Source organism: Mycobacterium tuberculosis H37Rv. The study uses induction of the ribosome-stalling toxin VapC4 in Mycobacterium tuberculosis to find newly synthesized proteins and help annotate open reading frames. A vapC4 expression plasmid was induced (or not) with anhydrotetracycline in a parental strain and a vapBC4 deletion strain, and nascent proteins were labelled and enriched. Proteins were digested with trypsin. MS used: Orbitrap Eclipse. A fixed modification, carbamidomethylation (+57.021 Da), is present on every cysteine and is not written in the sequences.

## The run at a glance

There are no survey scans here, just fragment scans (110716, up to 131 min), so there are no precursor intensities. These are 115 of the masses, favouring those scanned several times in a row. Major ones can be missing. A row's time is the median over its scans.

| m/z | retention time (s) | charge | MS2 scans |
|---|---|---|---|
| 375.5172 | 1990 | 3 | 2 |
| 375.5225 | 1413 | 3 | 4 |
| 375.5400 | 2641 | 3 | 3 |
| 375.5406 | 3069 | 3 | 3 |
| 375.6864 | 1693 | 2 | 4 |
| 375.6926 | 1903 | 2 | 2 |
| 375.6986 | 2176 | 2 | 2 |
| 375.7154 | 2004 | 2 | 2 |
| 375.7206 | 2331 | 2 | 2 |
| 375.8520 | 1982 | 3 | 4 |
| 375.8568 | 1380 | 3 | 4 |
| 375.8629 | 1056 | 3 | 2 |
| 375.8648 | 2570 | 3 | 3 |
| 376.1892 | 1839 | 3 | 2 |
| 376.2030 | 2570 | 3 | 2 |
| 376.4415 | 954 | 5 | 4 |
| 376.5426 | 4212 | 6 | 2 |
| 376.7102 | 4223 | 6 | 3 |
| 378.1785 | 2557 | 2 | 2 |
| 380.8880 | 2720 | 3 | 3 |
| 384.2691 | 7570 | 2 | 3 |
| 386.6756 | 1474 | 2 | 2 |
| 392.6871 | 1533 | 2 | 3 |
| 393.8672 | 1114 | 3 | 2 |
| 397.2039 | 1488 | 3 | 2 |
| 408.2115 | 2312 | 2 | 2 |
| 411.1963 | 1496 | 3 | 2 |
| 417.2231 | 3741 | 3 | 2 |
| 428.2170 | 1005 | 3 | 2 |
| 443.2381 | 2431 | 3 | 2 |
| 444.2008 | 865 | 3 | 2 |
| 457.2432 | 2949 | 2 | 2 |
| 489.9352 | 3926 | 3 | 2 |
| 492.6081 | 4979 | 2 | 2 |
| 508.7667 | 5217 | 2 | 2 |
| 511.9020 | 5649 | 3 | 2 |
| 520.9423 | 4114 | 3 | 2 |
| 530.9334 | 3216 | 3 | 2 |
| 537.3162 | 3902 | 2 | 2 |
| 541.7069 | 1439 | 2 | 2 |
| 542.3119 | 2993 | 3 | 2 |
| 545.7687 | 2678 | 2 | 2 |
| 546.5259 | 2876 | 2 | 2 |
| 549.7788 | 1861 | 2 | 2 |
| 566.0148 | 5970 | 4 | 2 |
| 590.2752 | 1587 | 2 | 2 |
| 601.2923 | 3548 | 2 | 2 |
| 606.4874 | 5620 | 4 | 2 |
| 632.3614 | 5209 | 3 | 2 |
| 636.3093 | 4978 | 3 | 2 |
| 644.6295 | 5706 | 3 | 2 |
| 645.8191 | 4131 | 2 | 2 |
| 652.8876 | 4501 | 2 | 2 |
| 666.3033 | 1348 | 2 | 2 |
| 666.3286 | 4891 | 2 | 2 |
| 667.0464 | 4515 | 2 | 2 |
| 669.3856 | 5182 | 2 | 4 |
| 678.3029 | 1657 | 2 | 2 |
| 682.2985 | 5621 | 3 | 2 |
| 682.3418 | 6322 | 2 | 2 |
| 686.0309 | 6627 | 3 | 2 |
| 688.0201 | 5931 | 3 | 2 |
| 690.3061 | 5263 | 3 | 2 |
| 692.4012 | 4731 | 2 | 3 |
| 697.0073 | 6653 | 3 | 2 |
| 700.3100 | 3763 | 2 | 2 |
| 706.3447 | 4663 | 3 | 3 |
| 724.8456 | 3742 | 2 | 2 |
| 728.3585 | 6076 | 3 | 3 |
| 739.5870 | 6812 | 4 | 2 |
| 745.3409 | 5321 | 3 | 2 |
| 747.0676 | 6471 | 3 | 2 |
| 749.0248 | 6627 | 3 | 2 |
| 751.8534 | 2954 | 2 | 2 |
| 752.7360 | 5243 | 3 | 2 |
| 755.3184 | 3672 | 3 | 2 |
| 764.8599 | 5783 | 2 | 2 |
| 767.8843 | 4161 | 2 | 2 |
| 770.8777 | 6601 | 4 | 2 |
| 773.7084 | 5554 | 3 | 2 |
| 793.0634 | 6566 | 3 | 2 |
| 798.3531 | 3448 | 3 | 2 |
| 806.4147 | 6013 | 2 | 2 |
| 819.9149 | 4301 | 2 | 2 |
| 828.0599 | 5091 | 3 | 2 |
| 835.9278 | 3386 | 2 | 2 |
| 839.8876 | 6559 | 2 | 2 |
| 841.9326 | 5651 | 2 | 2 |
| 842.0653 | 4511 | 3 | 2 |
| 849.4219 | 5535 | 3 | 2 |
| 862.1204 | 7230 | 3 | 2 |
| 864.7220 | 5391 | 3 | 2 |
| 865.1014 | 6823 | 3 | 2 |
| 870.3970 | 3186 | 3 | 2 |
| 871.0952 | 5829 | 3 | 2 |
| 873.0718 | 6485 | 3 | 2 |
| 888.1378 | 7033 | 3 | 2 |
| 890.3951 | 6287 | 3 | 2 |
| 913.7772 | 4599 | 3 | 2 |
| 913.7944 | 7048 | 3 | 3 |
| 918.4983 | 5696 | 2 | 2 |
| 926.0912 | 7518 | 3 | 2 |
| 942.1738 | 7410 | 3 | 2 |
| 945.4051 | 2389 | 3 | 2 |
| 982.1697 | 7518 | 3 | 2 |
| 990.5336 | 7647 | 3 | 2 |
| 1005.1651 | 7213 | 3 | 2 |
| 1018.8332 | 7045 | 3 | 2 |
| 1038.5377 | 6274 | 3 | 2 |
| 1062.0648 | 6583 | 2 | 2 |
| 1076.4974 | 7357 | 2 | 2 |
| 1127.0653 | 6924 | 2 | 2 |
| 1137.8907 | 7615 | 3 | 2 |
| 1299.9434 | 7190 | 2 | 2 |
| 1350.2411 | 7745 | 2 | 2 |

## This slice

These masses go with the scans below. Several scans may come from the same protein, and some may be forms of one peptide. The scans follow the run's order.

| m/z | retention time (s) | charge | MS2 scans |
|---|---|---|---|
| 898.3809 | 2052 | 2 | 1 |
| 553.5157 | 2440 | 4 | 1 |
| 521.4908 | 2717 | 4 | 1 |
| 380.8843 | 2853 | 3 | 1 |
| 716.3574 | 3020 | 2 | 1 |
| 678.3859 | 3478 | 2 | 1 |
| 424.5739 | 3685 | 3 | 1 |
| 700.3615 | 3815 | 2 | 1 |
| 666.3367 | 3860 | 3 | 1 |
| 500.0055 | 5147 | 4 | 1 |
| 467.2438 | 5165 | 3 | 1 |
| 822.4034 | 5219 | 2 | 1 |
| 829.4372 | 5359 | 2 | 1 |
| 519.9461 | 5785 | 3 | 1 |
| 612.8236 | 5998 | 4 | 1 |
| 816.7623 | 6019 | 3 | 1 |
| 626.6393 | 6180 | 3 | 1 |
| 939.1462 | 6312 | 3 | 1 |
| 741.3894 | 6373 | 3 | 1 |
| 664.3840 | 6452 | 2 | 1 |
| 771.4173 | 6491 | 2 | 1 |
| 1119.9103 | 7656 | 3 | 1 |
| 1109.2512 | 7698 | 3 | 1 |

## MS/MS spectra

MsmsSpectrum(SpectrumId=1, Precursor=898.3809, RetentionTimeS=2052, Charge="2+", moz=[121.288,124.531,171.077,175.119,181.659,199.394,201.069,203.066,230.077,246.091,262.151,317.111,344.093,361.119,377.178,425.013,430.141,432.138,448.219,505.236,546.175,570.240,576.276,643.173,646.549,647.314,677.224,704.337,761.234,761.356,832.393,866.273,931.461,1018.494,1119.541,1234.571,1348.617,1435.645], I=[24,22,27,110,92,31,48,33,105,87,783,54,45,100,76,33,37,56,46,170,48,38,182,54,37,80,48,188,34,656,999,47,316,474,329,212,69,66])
Assignment: MNDSNDTSVAGGAAGADSR, confident
From: LexA repressor (lexA, P9WHR7)
Fragment matches:
175.12: y1
203.07: internal DS
230.08: internal ND
246.09: b2
262.15: y2
317.11: internal NDS
344.09: b3-NH3
361.12: b3
377.18: y3
430.14: b4-H2O
432.14: internal DSND
448.22: y4
505.24: y5
576.28: y6
647.31: y7
677.22: b6
704.34: y8
761.36: y9
832.39: y10
931.46: y11
1018.49: y12
1119.54: y13
1234.57: y14
1348.62: y15
1435.65: y16

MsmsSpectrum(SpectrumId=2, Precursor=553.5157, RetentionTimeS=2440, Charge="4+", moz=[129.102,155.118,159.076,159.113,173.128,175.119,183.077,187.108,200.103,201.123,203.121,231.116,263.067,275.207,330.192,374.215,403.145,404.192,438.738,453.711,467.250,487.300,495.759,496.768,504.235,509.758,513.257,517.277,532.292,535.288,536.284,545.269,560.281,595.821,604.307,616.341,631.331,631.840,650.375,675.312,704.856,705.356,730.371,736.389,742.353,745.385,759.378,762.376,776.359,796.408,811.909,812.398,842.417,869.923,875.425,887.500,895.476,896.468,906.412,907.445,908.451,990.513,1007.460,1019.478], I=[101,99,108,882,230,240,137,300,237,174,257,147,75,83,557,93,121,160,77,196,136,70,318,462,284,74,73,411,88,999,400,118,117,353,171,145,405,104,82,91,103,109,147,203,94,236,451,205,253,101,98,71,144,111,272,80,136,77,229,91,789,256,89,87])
Assignment: SVTGEDVDM[Oxidation]ASLGGPETHHKK, confident
From: Biotin-dependent acetyl-/propionyl-coenzyme A carboxylase beta6 subunit (accD6, P9WQH5)
Fragment matches:
129.10: y1-H2O
159.11: a2
187.11: b2
275.21: y2
403.15: internal TGED
438.74: y7^2
467.25: y8^2
495.76: y9^2
532.29: y4-NH3
595.82: y11^2
631.33: y12^2
650.38: y5
704.86: y13^2
705.36: y13^2+i
730.37: y14-CH4SO^2
762.38: y14^2
811.91: y15^2
990.51: y9
Likely also present: AQYEEIAQR/2 at m/z 554.28, with y1 175.12, b2 200.10, y3 374.22, y4 487.30, y5 616.34, y6 745.39, y7 908.45

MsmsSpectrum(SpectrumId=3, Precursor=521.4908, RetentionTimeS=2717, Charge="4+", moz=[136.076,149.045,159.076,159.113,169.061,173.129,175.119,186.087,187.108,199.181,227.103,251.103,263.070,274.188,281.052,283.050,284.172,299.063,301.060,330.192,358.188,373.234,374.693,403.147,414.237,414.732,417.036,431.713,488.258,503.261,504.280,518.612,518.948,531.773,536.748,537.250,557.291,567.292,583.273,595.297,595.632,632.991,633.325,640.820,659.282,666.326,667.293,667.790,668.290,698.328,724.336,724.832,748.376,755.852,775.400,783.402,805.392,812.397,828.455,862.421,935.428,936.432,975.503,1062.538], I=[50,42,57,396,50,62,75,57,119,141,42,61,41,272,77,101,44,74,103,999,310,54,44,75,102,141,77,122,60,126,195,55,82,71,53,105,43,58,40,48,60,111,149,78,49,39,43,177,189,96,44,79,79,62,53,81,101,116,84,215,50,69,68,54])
Relative to scan 2, the neutral mass is about 128.10 Da lighter. Shared peaks include that scan's b2. Moved by the same mass, divided by the ion's charge: scan 2's y7^2 to 374.69 (y6^2 here), y9 to 862.42 (y8 here), y9^2 to 431.71 (y8^2 here), y11^2 to 531.77 (y10^2 here), y12^2 to 567.29 (y11^2 here).
Assignment: SVTGEDVDM[Oxidation]ASLGGPETHHK, confident
From: Biotin-dependent acetyl-/propionyl-coenzyme A carboxylase beta6 subunit (accD6, P9WQH5)
Fragment matches:
159.11: a2
187.11: b2
284.17: y2
374.69: y6^2
403.15: internal TGED
431.71: y8^2
488.26: y9^2
531.77: y10^2
537.25: y15^3
567.29: y11^2
640.82: y12^2
666.33: y13-CH4SO^2
698.33: y13^2
748.38: y6
805.39: y7
862.42: y8
975.50: y9
1062.54: y10

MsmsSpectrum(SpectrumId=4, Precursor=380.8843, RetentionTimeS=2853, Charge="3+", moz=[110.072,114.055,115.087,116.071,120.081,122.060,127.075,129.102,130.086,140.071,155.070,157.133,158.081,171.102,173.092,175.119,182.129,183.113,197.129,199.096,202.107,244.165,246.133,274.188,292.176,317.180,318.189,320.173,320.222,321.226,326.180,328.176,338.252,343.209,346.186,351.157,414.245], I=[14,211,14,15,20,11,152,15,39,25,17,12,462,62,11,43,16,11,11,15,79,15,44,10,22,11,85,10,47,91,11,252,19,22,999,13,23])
Assignment: LTEALAQAPAR, probable
From: Biotin-dependent acetyl-/propionyl-coenzyme A carboxylase beta6 subunit (accD6, P9WQH5)
Fragment matches:
175.12: y1
197.13: b2-H2O
326.18: y3-NH3
343.21: y3
414.25: y4

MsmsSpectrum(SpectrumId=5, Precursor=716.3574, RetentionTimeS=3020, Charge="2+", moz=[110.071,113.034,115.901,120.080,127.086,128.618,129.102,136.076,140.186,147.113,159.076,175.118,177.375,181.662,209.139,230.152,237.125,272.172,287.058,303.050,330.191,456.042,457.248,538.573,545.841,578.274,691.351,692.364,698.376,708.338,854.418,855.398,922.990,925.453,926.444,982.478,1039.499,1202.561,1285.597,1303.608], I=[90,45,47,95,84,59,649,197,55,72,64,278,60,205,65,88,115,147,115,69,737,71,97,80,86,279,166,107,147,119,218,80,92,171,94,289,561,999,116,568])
Assignment: KTYGGAYIAMNSR, confident
From: Biotin-dependent acetyl-/propionyl-coenzyme A carboxylase beta6 subunit (accD6, P9WQH5)
Fragment matches:
136.08: immonium Y
175.12: y1
230.15: b2
578.27: y5
691.35: y6
854.42: y7
925.45: y8
982.48: y9
1039.50: y10
1202.56: y11
1285.60: y12-H2O
1303.61: y12

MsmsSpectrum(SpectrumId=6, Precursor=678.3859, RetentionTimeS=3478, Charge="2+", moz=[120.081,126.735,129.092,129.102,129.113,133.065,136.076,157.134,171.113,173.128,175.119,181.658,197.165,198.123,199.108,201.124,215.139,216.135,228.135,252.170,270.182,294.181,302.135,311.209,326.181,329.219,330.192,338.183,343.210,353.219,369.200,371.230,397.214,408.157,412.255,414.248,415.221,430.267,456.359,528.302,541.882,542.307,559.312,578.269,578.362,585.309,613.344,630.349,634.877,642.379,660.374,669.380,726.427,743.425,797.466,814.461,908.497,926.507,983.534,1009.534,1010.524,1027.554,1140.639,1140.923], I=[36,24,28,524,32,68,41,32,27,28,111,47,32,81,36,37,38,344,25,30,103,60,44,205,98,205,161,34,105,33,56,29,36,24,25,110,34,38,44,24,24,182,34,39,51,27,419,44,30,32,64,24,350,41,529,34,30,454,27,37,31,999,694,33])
Compared with scan 4, this peptide measures about 215.13 Da heavier. Recurring here: scan 4's y1, y3 and y4.
Assignment: SKLTEALAQAPAR, confident
From: Biotin-dependent acetyl-/propionyl-coenzyme A carboxylase beta6 subunit (accD6, P9WQH5)
Fragment matches:
129.11: immonium R
175.12: y1
198.12: b2-H2O
199.11: b2-NH3
215.14: internal LT
216.14: b2
302.14: internal TEA
311.21: b3-H2O
326.18: y3-NH3
329.22: b3
343.21: y3
412.26: b4-H2O
414.25: y4
415.22: internal LTEA
430.27: b4
542.31: y5
559.31: b5
613.34: y6
630.35: b6
634.88: y12^2
669.38: precursor-H2O^2
726.43: y7
743.43: b7
797.47: y8
908.50: y9-H2O
926.51: y9
1010.52: y10-NH3
1027.55: y10
1140.64: y11

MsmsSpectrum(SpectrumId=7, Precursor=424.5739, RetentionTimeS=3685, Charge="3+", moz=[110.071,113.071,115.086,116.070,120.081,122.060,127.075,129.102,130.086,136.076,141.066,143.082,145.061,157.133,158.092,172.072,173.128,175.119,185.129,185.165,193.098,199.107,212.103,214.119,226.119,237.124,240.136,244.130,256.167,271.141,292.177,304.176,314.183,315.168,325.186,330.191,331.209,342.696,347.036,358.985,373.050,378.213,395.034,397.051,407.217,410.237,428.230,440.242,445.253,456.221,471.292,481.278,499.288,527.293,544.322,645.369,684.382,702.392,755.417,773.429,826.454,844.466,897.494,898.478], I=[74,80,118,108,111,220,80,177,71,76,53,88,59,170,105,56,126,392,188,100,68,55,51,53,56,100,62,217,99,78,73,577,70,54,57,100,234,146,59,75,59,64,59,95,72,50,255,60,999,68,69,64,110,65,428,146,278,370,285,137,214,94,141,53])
Assignment: SGVLAAAGTVNGVR, confident
From: Biotin-dependent acetyl-/propionyl-coenzyme A carboxylase beta6 subunit (accD6, P9WQH5)
Fragment matches:
115.09: internal AA-CO
143.08: internal AA
145.06: b2
157.13: internal LA-CO
158.09: y1-NH3
172.07: internal NG
175.12: y1
185.13: internal LA
214.12: internal VN
226.12: b3-H2O
244.13: b3
256.17: internal LAA
271.14: internal VNG
314.18: y3-NH3
315.17: internal TVN
331.21: y3
342.70: y7-H2O^2
378.21: y8-H2O^2
410.24: b5-H2O
428.23: y4-NH3
445.25: y4
471.29: a6
481.28: b6-H2O
499.29: b6
527.29: y5-NH3
544.32: y5
645.37: y6
684.38: y7-H2O
702.39: y7
755.42: y8-H2O
773.43: y8
826.45: y9-H2O
844.47: y9
897.49: y10-H2O
898.48: y10-NH3

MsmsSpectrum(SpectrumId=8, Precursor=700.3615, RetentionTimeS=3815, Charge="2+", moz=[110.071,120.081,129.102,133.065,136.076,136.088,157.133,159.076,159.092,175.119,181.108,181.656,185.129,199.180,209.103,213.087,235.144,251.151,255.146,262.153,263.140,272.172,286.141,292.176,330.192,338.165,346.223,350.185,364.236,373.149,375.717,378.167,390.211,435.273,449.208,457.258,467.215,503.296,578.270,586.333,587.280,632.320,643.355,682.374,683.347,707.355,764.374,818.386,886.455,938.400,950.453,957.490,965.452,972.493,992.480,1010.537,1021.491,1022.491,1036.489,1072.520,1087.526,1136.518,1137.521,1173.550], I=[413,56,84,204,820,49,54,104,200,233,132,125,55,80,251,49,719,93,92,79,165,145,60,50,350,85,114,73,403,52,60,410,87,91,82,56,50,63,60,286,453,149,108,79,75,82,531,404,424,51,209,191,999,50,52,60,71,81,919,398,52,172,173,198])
Assignment: LLHAFGECTVPR, confident
From: Biotin-dependent acetyl-/propionyl-coenzyme A carboxylase beta6 subunit (accD6, P9WQH5)
Fragment matches:
110.07: immonium H
120.08: immonium F
175.12: y1
199.18: a2
255.15: y2-NH3
272.17: y2
346.22: b3-H2O
364.24: b3
435.27: b4
578.27: y10-H2O^2
587.28: y10^2
632.32: y5
818.39: y7
965.45: y8
1036.49: y9
1173.55: y10
Likely also present: YVDAWGGM[Oxidation]IQSR/2 at m/z 699.83, with y2 262.15, b2 263.14, b3 378.17, y3 390.21, y4 503.30, y6 707.36, y7 764.37, y8 950.45, y9 1021.49, y10 1136.52

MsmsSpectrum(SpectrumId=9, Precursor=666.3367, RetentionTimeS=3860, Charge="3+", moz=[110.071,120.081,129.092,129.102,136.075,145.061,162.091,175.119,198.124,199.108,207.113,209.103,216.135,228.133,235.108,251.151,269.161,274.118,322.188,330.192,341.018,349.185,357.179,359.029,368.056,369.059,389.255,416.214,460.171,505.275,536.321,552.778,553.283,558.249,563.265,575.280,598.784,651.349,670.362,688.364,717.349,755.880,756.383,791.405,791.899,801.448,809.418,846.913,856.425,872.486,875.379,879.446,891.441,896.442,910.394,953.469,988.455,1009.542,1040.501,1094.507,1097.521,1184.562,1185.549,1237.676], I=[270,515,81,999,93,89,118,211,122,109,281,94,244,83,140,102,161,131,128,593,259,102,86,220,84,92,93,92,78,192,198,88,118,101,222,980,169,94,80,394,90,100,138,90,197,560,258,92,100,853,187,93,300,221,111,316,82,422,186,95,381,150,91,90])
Assignment: SKAEAGDTDIHALLPESSR, confident
From: Biotin-dependent acetyl-/propionyl-coenzyme A carboxylase beta6 subunit (accD6, P9WQH5)
Fragment matches:
110.07: immonium H
175.12: y1
198.12: b2-H2O
199.11: b2-NH3
209.10: internal HA
216.14: b2
251.15: internal IH
269.16: b3-H2O
322.19: internal IHA
349.19: y3
416.21: b4
505.28: y9^2
558.25: y5-NH3
563.27: b11^2
575.28: y5
598.78: b12^2
670.36: y6-H2O
688.36: y6
755.88: y14^2
756.38: y14^2+i
791.41: y15^2
801.45: y7
846.91: y16-H2O^2
872.49: y8
875.38: b9
891.44: y17^2
988.46: b10
1009.54: y9
1237.68: y11

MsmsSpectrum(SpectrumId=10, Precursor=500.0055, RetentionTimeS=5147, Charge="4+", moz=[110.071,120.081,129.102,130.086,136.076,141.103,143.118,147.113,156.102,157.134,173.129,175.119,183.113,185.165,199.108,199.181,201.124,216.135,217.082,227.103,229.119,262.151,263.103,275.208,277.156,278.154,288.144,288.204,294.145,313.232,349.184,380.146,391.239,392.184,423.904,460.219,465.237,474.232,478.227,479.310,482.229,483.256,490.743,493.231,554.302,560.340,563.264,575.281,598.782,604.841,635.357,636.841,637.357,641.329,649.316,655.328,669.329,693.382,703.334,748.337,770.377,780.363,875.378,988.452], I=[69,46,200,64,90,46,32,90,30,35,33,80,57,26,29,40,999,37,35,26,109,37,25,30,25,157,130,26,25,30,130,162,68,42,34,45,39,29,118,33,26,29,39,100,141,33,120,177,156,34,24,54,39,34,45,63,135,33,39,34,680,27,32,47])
The same neutral mass as scan 9, in a different charge state, but 21 min later. The peaks in common include that scan's b2, b9, b10, b11^2, b12^2, y1, y3 and y5.
Assignment: SKAEAGDTDIHALLPESSR, confident
From: Biotin-dependent acetyl-/propionyl-coenzyme A carboxylase beta6 subunit (accD6, P9WQH5)
Fragment matches:
110.07: immonium H
175.12: y1
199.11: b2-NH3
216.14: b2
262.15: y2
288.14: y5^2
349.18: y3
460.22: y4-H2O
478.23: y4
563.26: b11^2
575.28: y5
598.78: b12^2
655.33: b13^2
875.38: b9
988.45: b10

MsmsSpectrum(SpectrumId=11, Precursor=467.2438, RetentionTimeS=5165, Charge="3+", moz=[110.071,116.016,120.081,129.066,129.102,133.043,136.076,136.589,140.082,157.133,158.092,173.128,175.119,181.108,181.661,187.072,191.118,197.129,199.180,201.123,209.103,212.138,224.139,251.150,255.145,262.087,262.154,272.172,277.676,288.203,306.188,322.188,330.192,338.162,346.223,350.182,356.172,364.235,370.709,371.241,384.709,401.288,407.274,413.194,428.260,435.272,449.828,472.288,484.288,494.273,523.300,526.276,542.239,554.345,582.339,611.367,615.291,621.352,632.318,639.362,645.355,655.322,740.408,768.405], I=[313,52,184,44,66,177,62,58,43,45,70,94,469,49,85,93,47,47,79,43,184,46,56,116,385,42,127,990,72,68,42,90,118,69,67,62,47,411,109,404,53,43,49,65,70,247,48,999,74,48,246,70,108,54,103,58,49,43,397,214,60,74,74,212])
Same neutral mass as scan 8, at another charge, but 23 min later. Shared peaks include that scan's b3, b4, y1, y2 and y5.
Assignment: LLHAFGECTVPR, confident
From: Biotin-dependent acetyl-/propionyl-coenzyme A carboxylase beta6 subunit (accD6, P9WQH5)
Fragment matches:
110.07: immonium H
120.08: immonium F
133.04: immonium C(cam)
136.59: y2^2
158.09: y1-NH3
173.13: internal TV-CO
175.12: y1
181.11: internal HA-CO
187.07: internal GE
197.13: internal VP
199.18: a2
201.12: internal TV
209.10: internal HA
251.15: internal LH
255.15: y2-NH3
262.09: internal CT
272.17: y2
322.19: internal LHA
346.22: b3-H2O
356.17: internal HAF
364.24: b3
371.24: y3
384.71: b7^2
407.27: a4
413.19: internal HAFG
435.27: b4
472.29: y4
554.35: a5
582.34: b5
611.37: a6
615.29: y5-NH3
621.35: b6-H2O
632.32: y5
639.36: b6
740.41: a7
768.41: b7

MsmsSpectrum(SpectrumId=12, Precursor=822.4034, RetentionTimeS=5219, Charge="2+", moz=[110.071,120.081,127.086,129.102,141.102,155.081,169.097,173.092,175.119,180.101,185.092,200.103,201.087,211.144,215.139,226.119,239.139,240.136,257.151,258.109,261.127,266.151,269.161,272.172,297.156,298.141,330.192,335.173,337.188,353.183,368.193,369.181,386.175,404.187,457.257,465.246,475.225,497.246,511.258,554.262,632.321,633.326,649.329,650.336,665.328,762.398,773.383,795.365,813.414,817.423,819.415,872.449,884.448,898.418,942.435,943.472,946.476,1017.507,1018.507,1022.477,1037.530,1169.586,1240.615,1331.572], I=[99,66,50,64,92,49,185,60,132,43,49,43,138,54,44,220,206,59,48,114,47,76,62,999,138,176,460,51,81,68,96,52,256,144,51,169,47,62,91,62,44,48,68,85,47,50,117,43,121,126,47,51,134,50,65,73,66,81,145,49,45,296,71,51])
Assignment: [Acetyl]-TIM[Oxidation]APEAVGESLDPR, confident
From: Biotin-dependent acetyl-/propionyl-coenzyme A carboxylase beta6 subunit (accD6, P9WQH5)
Fragment matches:
175.12: y1
239.14: b2-H2O
257.15: b2
272.17: y2
298.14: internal APE
369.18: internal APEA
386.18: b3-H2O
404.19: b3
475.23: b4
554.26: b5-H2O
773.38: y7
872.45: y8
943.47: y9
1169.59: y11
1240.62: y12
Likely also present: RLLEGEDAHLSSSQFSSGSQSSR/3 at m/z 822.39, with y8 795.37, b7 813.41, b8 884.45, y9 942.44

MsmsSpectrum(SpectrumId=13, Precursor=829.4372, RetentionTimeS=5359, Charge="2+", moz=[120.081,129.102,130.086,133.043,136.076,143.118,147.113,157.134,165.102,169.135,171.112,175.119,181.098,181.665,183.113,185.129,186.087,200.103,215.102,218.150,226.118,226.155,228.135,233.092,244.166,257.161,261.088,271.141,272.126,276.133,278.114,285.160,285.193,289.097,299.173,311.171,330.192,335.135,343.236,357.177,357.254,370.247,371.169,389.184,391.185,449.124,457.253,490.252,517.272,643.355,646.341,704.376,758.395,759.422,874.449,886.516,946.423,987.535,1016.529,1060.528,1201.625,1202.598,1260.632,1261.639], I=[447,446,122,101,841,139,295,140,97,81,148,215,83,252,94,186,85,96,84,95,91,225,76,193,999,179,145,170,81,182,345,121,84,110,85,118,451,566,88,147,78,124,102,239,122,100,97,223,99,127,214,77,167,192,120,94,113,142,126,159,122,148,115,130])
Assignment: IAGGVDSALDIGVVDEK, confident
From: Biotin-dependent acetyl-/propionyl-coenzyme A carboxylase beta6 subunit (accD6, P9WQH5)
Fragment matches:
129.10: y1-H2O
130.09: y1-NH3
147.11: y1
157.13: a2
185.13: b2
299.17: b4
391.19: y3
490.25: y4
646.34: y6
759.42: y7
874.45: y8
987.54: y9
1260.63: y12
1261.64: y12+i

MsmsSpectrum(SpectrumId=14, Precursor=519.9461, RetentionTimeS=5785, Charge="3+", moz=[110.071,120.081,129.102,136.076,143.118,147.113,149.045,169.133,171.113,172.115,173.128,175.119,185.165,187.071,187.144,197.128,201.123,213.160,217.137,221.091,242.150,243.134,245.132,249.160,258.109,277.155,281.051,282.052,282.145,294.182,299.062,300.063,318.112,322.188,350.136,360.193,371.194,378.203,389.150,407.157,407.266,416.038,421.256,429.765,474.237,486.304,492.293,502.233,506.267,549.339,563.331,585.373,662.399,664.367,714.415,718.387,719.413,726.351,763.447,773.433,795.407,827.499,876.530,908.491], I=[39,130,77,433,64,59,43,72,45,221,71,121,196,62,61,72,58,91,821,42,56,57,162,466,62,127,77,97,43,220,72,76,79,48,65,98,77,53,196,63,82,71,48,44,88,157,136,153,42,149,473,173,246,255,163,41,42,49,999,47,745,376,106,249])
Assignment: ALHAVGQVFEAM[Oxidation]IR, probable
From: Biotin-dependent acetyl-/propionyl-coenzyme A carboxylase beta6 subunit (accD6, P9WQH5)
Fragment matches:
110.07: immonium H
120.08: immonium F
175.12: y1
245.13: y4-NH3^2
322.19: b3
492.29: b5
506.27: y4
718.39: y6-CH4SO
Likely also present: MLMDAAIFK/2 at m/z 520.27, with y1 147.11, y2 294.18, y3 407.27, y5 549.34, y6 664.37, y7 795.41, y8 908.49

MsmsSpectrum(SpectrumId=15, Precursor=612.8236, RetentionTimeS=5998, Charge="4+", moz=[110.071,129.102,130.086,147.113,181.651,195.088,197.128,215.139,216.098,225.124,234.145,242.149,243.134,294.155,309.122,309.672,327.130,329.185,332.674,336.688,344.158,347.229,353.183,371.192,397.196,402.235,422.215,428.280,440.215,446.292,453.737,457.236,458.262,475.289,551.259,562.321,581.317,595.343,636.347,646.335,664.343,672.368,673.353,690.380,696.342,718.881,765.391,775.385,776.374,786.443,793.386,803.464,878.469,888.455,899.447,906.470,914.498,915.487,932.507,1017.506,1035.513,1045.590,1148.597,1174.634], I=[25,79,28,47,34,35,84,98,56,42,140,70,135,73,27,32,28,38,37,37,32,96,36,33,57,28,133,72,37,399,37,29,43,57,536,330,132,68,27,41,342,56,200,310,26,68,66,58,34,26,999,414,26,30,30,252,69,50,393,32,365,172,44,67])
Assignment: IAGGVDSALDIGVVDEKIDPAHTR, probable
From: Biotin-dependent acetyl-/propionyl-coenzyme A carboxylase beta6 subunit (accD6, P9WQH5)
Fragment matches:
110.07: immonium H
242.15: b3
581.32: y5
696.34: y6
718.88: y13^2
899.45: b10
1017.51: y19-NH3^2

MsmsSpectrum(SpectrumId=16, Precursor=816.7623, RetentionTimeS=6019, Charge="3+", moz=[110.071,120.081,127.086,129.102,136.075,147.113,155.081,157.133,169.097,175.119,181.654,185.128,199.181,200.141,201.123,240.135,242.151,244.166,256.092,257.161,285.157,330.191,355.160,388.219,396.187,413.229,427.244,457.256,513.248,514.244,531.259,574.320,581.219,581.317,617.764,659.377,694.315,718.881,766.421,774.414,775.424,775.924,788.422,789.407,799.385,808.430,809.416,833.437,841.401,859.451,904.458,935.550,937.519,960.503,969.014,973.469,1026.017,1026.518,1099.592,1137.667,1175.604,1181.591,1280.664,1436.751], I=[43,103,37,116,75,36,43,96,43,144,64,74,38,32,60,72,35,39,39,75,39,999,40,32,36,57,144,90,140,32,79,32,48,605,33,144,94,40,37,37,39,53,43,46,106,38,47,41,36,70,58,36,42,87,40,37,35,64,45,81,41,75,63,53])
Same neutral mass as scan 15, in a different charge state and at about the same time. Recurring here: that scan's b3, y5 and y13^2.
Assignment: IAGGVDSALDIGVVDEKIDPAHTR, confident
From: Biotin-dependent acetyl-/propionyl-coenzyme A carboxylase beta6 subunit (accD6, P9WQH5)
Fragment matches:
110.07: immonium H
157.13: a2
175.12: y1
185.13: b2
242.15: b3
285.16: internal AGGV
413.23: y3
581.32: y5
718.88: y13^2
766.42: b9-H2O
775.42: y14^2
775.92: y14^2+i
809.42: y7
937.52: y8
1026.02: y19^2
1026.52: y19^2+i
1181.59: y10
1280.66: y11
1436.75: y13
Likely also present: AAEHGDLPLSFSVTNIQPAAAGSATADVSVSGPK/4 at m/z 817.17, with y1 147.11, y2 244.17, y4 388.22, y6 574.32, b7 694.32, y9 859.45, b9 904.46, y10 960.50

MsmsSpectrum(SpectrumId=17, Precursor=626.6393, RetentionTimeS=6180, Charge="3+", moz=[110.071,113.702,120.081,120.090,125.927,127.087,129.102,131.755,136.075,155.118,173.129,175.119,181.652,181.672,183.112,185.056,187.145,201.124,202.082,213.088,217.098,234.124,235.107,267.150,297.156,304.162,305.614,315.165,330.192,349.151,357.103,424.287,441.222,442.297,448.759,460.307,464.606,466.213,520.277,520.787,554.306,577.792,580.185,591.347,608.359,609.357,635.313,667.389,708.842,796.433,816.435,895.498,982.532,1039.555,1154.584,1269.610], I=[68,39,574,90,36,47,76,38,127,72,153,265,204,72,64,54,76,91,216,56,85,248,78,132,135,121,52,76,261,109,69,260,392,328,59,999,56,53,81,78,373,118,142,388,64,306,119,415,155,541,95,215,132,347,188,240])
Assignment: LSNFFDDGSVELLHER, confident
From: Biotin-dependent acetyl-/propionyl-coenzyme A carboxylase beta6 subunit (accD6, P9WQH5)
Fragment matches:
110.07: immonium H
120.08: immonium F
173.13: a2
175.12: y1
183.11: b2-H2O
201.12: b2
202.08: internal SN
297.16: b3-H2O
304.16: y2
315.17: b3
349.15: internal SNF
441.22: y3
520.28: y9^2
554.31: y4
577.79: y10^2
635.31: y11^2
667.39: y5
708.84: y12^2
796.43: y6
895.50: y7
982.53: y8
1039.56: y9
1154.58: y10
1269.61: y11

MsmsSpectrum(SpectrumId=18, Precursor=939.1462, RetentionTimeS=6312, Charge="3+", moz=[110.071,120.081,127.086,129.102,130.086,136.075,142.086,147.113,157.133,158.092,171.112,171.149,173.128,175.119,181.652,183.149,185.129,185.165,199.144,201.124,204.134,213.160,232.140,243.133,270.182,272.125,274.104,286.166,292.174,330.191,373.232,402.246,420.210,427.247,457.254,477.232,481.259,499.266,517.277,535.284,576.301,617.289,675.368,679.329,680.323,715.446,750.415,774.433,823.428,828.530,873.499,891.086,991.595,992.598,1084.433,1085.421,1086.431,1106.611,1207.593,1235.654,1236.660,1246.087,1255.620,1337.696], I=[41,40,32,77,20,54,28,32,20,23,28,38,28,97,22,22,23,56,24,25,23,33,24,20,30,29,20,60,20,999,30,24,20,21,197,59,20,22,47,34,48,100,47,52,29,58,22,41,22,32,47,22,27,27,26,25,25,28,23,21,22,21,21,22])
Assignment: VIGLDAGGGTALDDVDGTDSLVVVVGSEGK, probable
From: Uncharacterized tRNA/rRNA methyltransferase Rv3579c (Rv3579c, P9WFY5)
Fragment matches:
129.10: y1-H2O
130.09: y1-NH3
147.11: y1
185.17: a2
204.13: y2
213.16: b2
270.18: b3
420.21: y4
477.23: y5
576.30: y6
675.37: y7
774.43: y8
823.43: b10-H2O
873.50: y9
1255.62: b14

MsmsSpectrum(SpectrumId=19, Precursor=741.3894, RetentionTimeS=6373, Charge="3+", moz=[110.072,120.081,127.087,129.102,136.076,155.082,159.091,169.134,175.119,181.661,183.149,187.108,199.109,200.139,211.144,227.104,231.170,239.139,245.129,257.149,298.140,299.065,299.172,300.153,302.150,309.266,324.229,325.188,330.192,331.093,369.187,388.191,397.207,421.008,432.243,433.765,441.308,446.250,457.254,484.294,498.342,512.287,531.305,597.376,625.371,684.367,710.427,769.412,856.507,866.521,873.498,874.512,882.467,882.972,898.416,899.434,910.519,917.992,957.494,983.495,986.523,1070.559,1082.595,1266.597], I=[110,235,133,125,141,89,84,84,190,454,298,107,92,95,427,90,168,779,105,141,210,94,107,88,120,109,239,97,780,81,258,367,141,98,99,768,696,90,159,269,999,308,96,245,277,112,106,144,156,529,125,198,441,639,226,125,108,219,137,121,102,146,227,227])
Assignment: [Acetyl]-TIMAPEAVGESLDPRDPLLR, probable
From: Biotin-dependent acetyl-/propionyl-coenzyme A carboxylase beta6 subunit (accD6, P9WQH5)
Fragment matches:
175.12: y1
239.14: b2-H2O
257.15: b2
298.14: internal APE
300.15: internal EAV
324.23: internal PLL
369.19: internal DPR
388.19: b3
397.21: internal PEAV
433.77: y7^2
498.34: y4
684.37: y12^2
866.52: y7
882.47: y16^2
882.97: y16^2+i
917.99: y17^2

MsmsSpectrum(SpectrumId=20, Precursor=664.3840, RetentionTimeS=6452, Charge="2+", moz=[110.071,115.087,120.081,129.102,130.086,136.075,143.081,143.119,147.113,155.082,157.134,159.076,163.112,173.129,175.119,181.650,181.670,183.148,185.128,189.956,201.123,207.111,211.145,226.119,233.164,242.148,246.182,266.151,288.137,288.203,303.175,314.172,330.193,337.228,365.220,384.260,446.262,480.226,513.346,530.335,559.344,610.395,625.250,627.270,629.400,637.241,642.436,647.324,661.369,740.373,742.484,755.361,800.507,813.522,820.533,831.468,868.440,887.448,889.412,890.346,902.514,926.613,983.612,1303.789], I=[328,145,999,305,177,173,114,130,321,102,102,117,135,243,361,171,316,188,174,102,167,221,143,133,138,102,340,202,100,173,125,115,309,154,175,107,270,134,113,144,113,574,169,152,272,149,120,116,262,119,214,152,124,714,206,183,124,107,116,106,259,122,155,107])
Assignment: AADSGIAIVELLR, confident
From: Uncharacterized tRNA/rRNA methyltransferase Rv3579c (Rv3579c, P9WFY5)
Fragment matches:
115.09: a2
143.08: b2
175.12: y1
288.20: y2
384.26: y3-NH3
530.34: y4
629.40: y5
742.48: y6
813.52: y7
926.61: y8

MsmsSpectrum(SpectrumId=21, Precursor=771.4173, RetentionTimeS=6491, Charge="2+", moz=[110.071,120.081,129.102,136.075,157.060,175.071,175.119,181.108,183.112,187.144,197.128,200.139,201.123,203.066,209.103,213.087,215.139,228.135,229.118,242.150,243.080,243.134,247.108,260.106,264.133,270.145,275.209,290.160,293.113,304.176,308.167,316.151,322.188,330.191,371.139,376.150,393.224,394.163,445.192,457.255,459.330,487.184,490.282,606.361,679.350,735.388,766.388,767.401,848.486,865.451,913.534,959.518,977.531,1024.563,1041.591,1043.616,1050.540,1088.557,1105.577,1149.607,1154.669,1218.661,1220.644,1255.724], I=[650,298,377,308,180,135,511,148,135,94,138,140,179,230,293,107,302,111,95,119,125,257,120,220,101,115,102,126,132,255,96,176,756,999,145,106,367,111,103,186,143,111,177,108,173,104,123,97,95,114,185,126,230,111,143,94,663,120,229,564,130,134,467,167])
Compared with scan 14, the neutral mass is about 16.00 Da lighter. Recurring here: scan 14's b3 and y1. Shifted by that mass: scan 14's y4 to 490.28.
Assignment: ALHAVGQVFEAMIR, confident
From: Biotin-dependent acetyl-/propionyl-coenzyme A carboxylase beta6 subunit (accD6, P9WQH5)
Fragment matches:
110.07: immonium H
120.08: immonium F
175.12: y1
181.11: internal HA-CO
200.14: internal QV-CO
209.10: internal HA
228.14: internal QV
304.18: b3-H2O
322.19: b3
393.22: b4
490.28: y4
679.35: y12^2
766.39: y6
865.45: y7
1050.54: y9
1105.58: b11-H2O
1149.61: y10
1220.64: y11
Likely also present: SDLEMQYETLQEELM[Oxidation]ALKK/3 at m/z 772.37, with b2 203.07, y2 275.21, b3 316.15, b4 445.19, y4 459.33, y5 606.36, y7 848.49, y8 977.53

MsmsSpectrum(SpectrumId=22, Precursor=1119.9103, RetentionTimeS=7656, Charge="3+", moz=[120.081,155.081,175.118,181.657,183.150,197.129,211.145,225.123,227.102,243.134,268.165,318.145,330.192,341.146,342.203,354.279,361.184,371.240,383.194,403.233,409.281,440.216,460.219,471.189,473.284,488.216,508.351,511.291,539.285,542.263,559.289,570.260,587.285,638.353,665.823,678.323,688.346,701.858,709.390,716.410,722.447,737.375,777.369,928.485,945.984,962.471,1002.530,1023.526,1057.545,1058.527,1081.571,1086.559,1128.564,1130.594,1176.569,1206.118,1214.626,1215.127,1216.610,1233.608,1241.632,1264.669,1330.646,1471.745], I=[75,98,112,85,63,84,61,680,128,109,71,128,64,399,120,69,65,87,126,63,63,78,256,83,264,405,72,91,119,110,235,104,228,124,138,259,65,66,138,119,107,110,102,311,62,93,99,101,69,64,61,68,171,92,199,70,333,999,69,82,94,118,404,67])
Assignment: LCDAFGIPLVVVVDVPGYLPGVDQEW[Dioxidation]GGVVR, unlikely
From: Biotin-dependent acetyl-/propionyl-coenzyme A carboxylase beta6 subunit (accD6, P9WQH5), if the peptide is right
Fragment matches:
120.08: immonium F
175.12: y1
665.82: y12^2
688.35: y6-NH3
777.37: b7
962.47: y8
1086.56: b10
1176.57: y10
1233.61: y11
1330.65: y12

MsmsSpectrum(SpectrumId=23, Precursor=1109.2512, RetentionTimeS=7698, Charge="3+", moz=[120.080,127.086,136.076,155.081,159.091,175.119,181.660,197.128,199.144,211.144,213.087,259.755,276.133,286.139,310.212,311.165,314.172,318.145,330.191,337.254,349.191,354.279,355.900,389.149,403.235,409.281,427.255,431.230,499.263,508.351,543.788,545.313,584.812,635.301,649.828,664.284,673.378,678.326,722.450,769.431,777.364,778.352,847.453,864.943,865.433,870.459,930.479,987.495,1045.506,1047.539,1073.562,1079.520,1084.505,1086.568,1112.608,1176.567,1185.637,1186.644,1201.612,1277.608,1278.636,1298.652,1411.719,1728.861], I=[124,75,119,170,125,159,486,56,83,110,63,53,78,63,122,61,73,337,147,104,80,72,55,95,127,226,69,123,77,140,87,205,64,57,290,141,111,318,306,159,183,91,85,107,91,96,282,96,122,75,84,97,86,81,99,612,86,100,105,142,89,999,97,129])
Assignment: LCDAFGIPLVVVVDVPGYLPGVDQEWGGVVR, probable
From: Biotin-dependent acetyl-/propionyl-coenzyme A carboxylase beta6 subunit (accD6, P9WQH5)
Fragment matches:
120.08: immonium F
136.08: immonium Y
159.09: immonium W
175.12: y1
276.13: internal AFG
310.21: internal PLV
314.17: internal VVD
318.15: internal PGY
389.15: b3
409.28: internal PLVV
431.23: internal PGYL
508.35: internal PLVVV
649.83: y12^2
664.28: b6
673.38: y6
777.36: b7
864.94: y16^2
930.48: y8
987.50: b9
1045.51: y9
1086.57: b10
1185.64: b11
1186.64: b11+i
1201.61: y11
1298.65: y12
1411.72: y13
1728.86: y16

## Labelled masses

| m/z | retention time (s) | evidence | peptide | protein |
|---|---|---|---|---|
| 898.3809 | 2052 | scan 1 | MNDSNDTSVAGGAAGADSR | lexA |
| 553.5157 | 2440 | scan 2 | SVTGEDVDM[Oxidation]ASLGGPETHHKK | accD6 |
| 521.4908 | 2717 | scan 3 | SVTGEDVDM[Oxidation]ASLGGPETHHK | accD6 |
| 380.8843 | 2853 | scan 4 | LTEALAQAPAR | accD6 |
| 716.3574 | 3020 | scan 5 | KTYGGAYIAMNSR | accD6 |
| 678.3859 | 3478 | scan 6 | SKLTEALAQAPAR | accD6 |
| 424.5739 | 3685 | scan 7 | SGVLAAAGTVNGVR | accD6 |
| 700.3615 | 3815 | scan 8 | LLHAFGECTVPR | accD6 |
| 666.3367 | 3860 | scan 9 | SKAEAGDTDIHALLPESSR | accD6 |
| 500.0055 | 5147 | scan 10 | SKAEAGDTDIHALLPESSR | accD6 |
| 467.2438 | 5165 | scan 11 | LLHAFGECTVPR | accD6 |
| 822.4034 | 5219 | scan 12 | [Acetyl]-TIM[Oxidation]APEAVGESLDPR | accD6 |
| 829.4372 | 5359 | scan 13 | IAGGVDSALDIGVVDEK | accD6 |
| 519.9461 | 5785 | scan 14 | ALHAVGQVFEAM[Oxidation]IR | accD6 |
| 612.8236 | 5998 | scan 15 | IAGGVDSALDIGVVDEKIDPAHTR | accD6 |
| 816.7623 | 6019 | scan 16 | IAGGVDSALDIGVVDEKIDPAHTR | accD6 |
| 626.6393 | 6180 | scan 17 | LSNFFDDGSVELLHER | accD6 |
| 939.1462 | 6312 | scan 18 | VIGLDAGGGTALDDVDGTDSLVVVVGSEGK | Rv3579c |
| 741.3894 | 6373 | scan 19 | [Acetyl]-TIMAPEAVGESLDPRDPLLR | accD6 |
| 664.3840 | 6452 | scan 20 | AADSGIAIVELLR | Rv3579c |
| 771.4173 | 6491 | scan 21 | ALHAVGQVFEAMIR | accD6 |
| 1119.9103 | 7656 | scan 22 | LCDAFGIPLVVVVDVPGYLPGVDQEW[Dioxidation]GGVVR (only a guess) | accD6, if the peptide is right |
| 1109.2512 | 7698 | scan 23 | LCDAFGIPLVVVVDVPGYLPGVDQEWGGVVR | accD6 |

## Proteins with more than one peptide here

- Scans 2, 3, 4, 5, 6, 7, 8, 9, 10, 11, 12, 13, 14, 15, 16, 17, 19, 21 and 23: 15 peptides of Biotin-dependent acetyl-/propionyl-coenzyme A carboxylase beta6 subunit (accD6, P9WQH5). These scans cover residues 2-37, 40-53, 107-120, 167-187, 221-239, 309-339, 344-355, 362-374 and 428-464 of its 473 residues. Scan 22 may belong here too.
- Scans 18 and 20: 2 peptides of Uncharacterized tRNA/rRNA methyltransferase Rv3579c (Rv3579c, P9WFY5). These scans cover residues 108-120 and 236-265 of its 322 residues.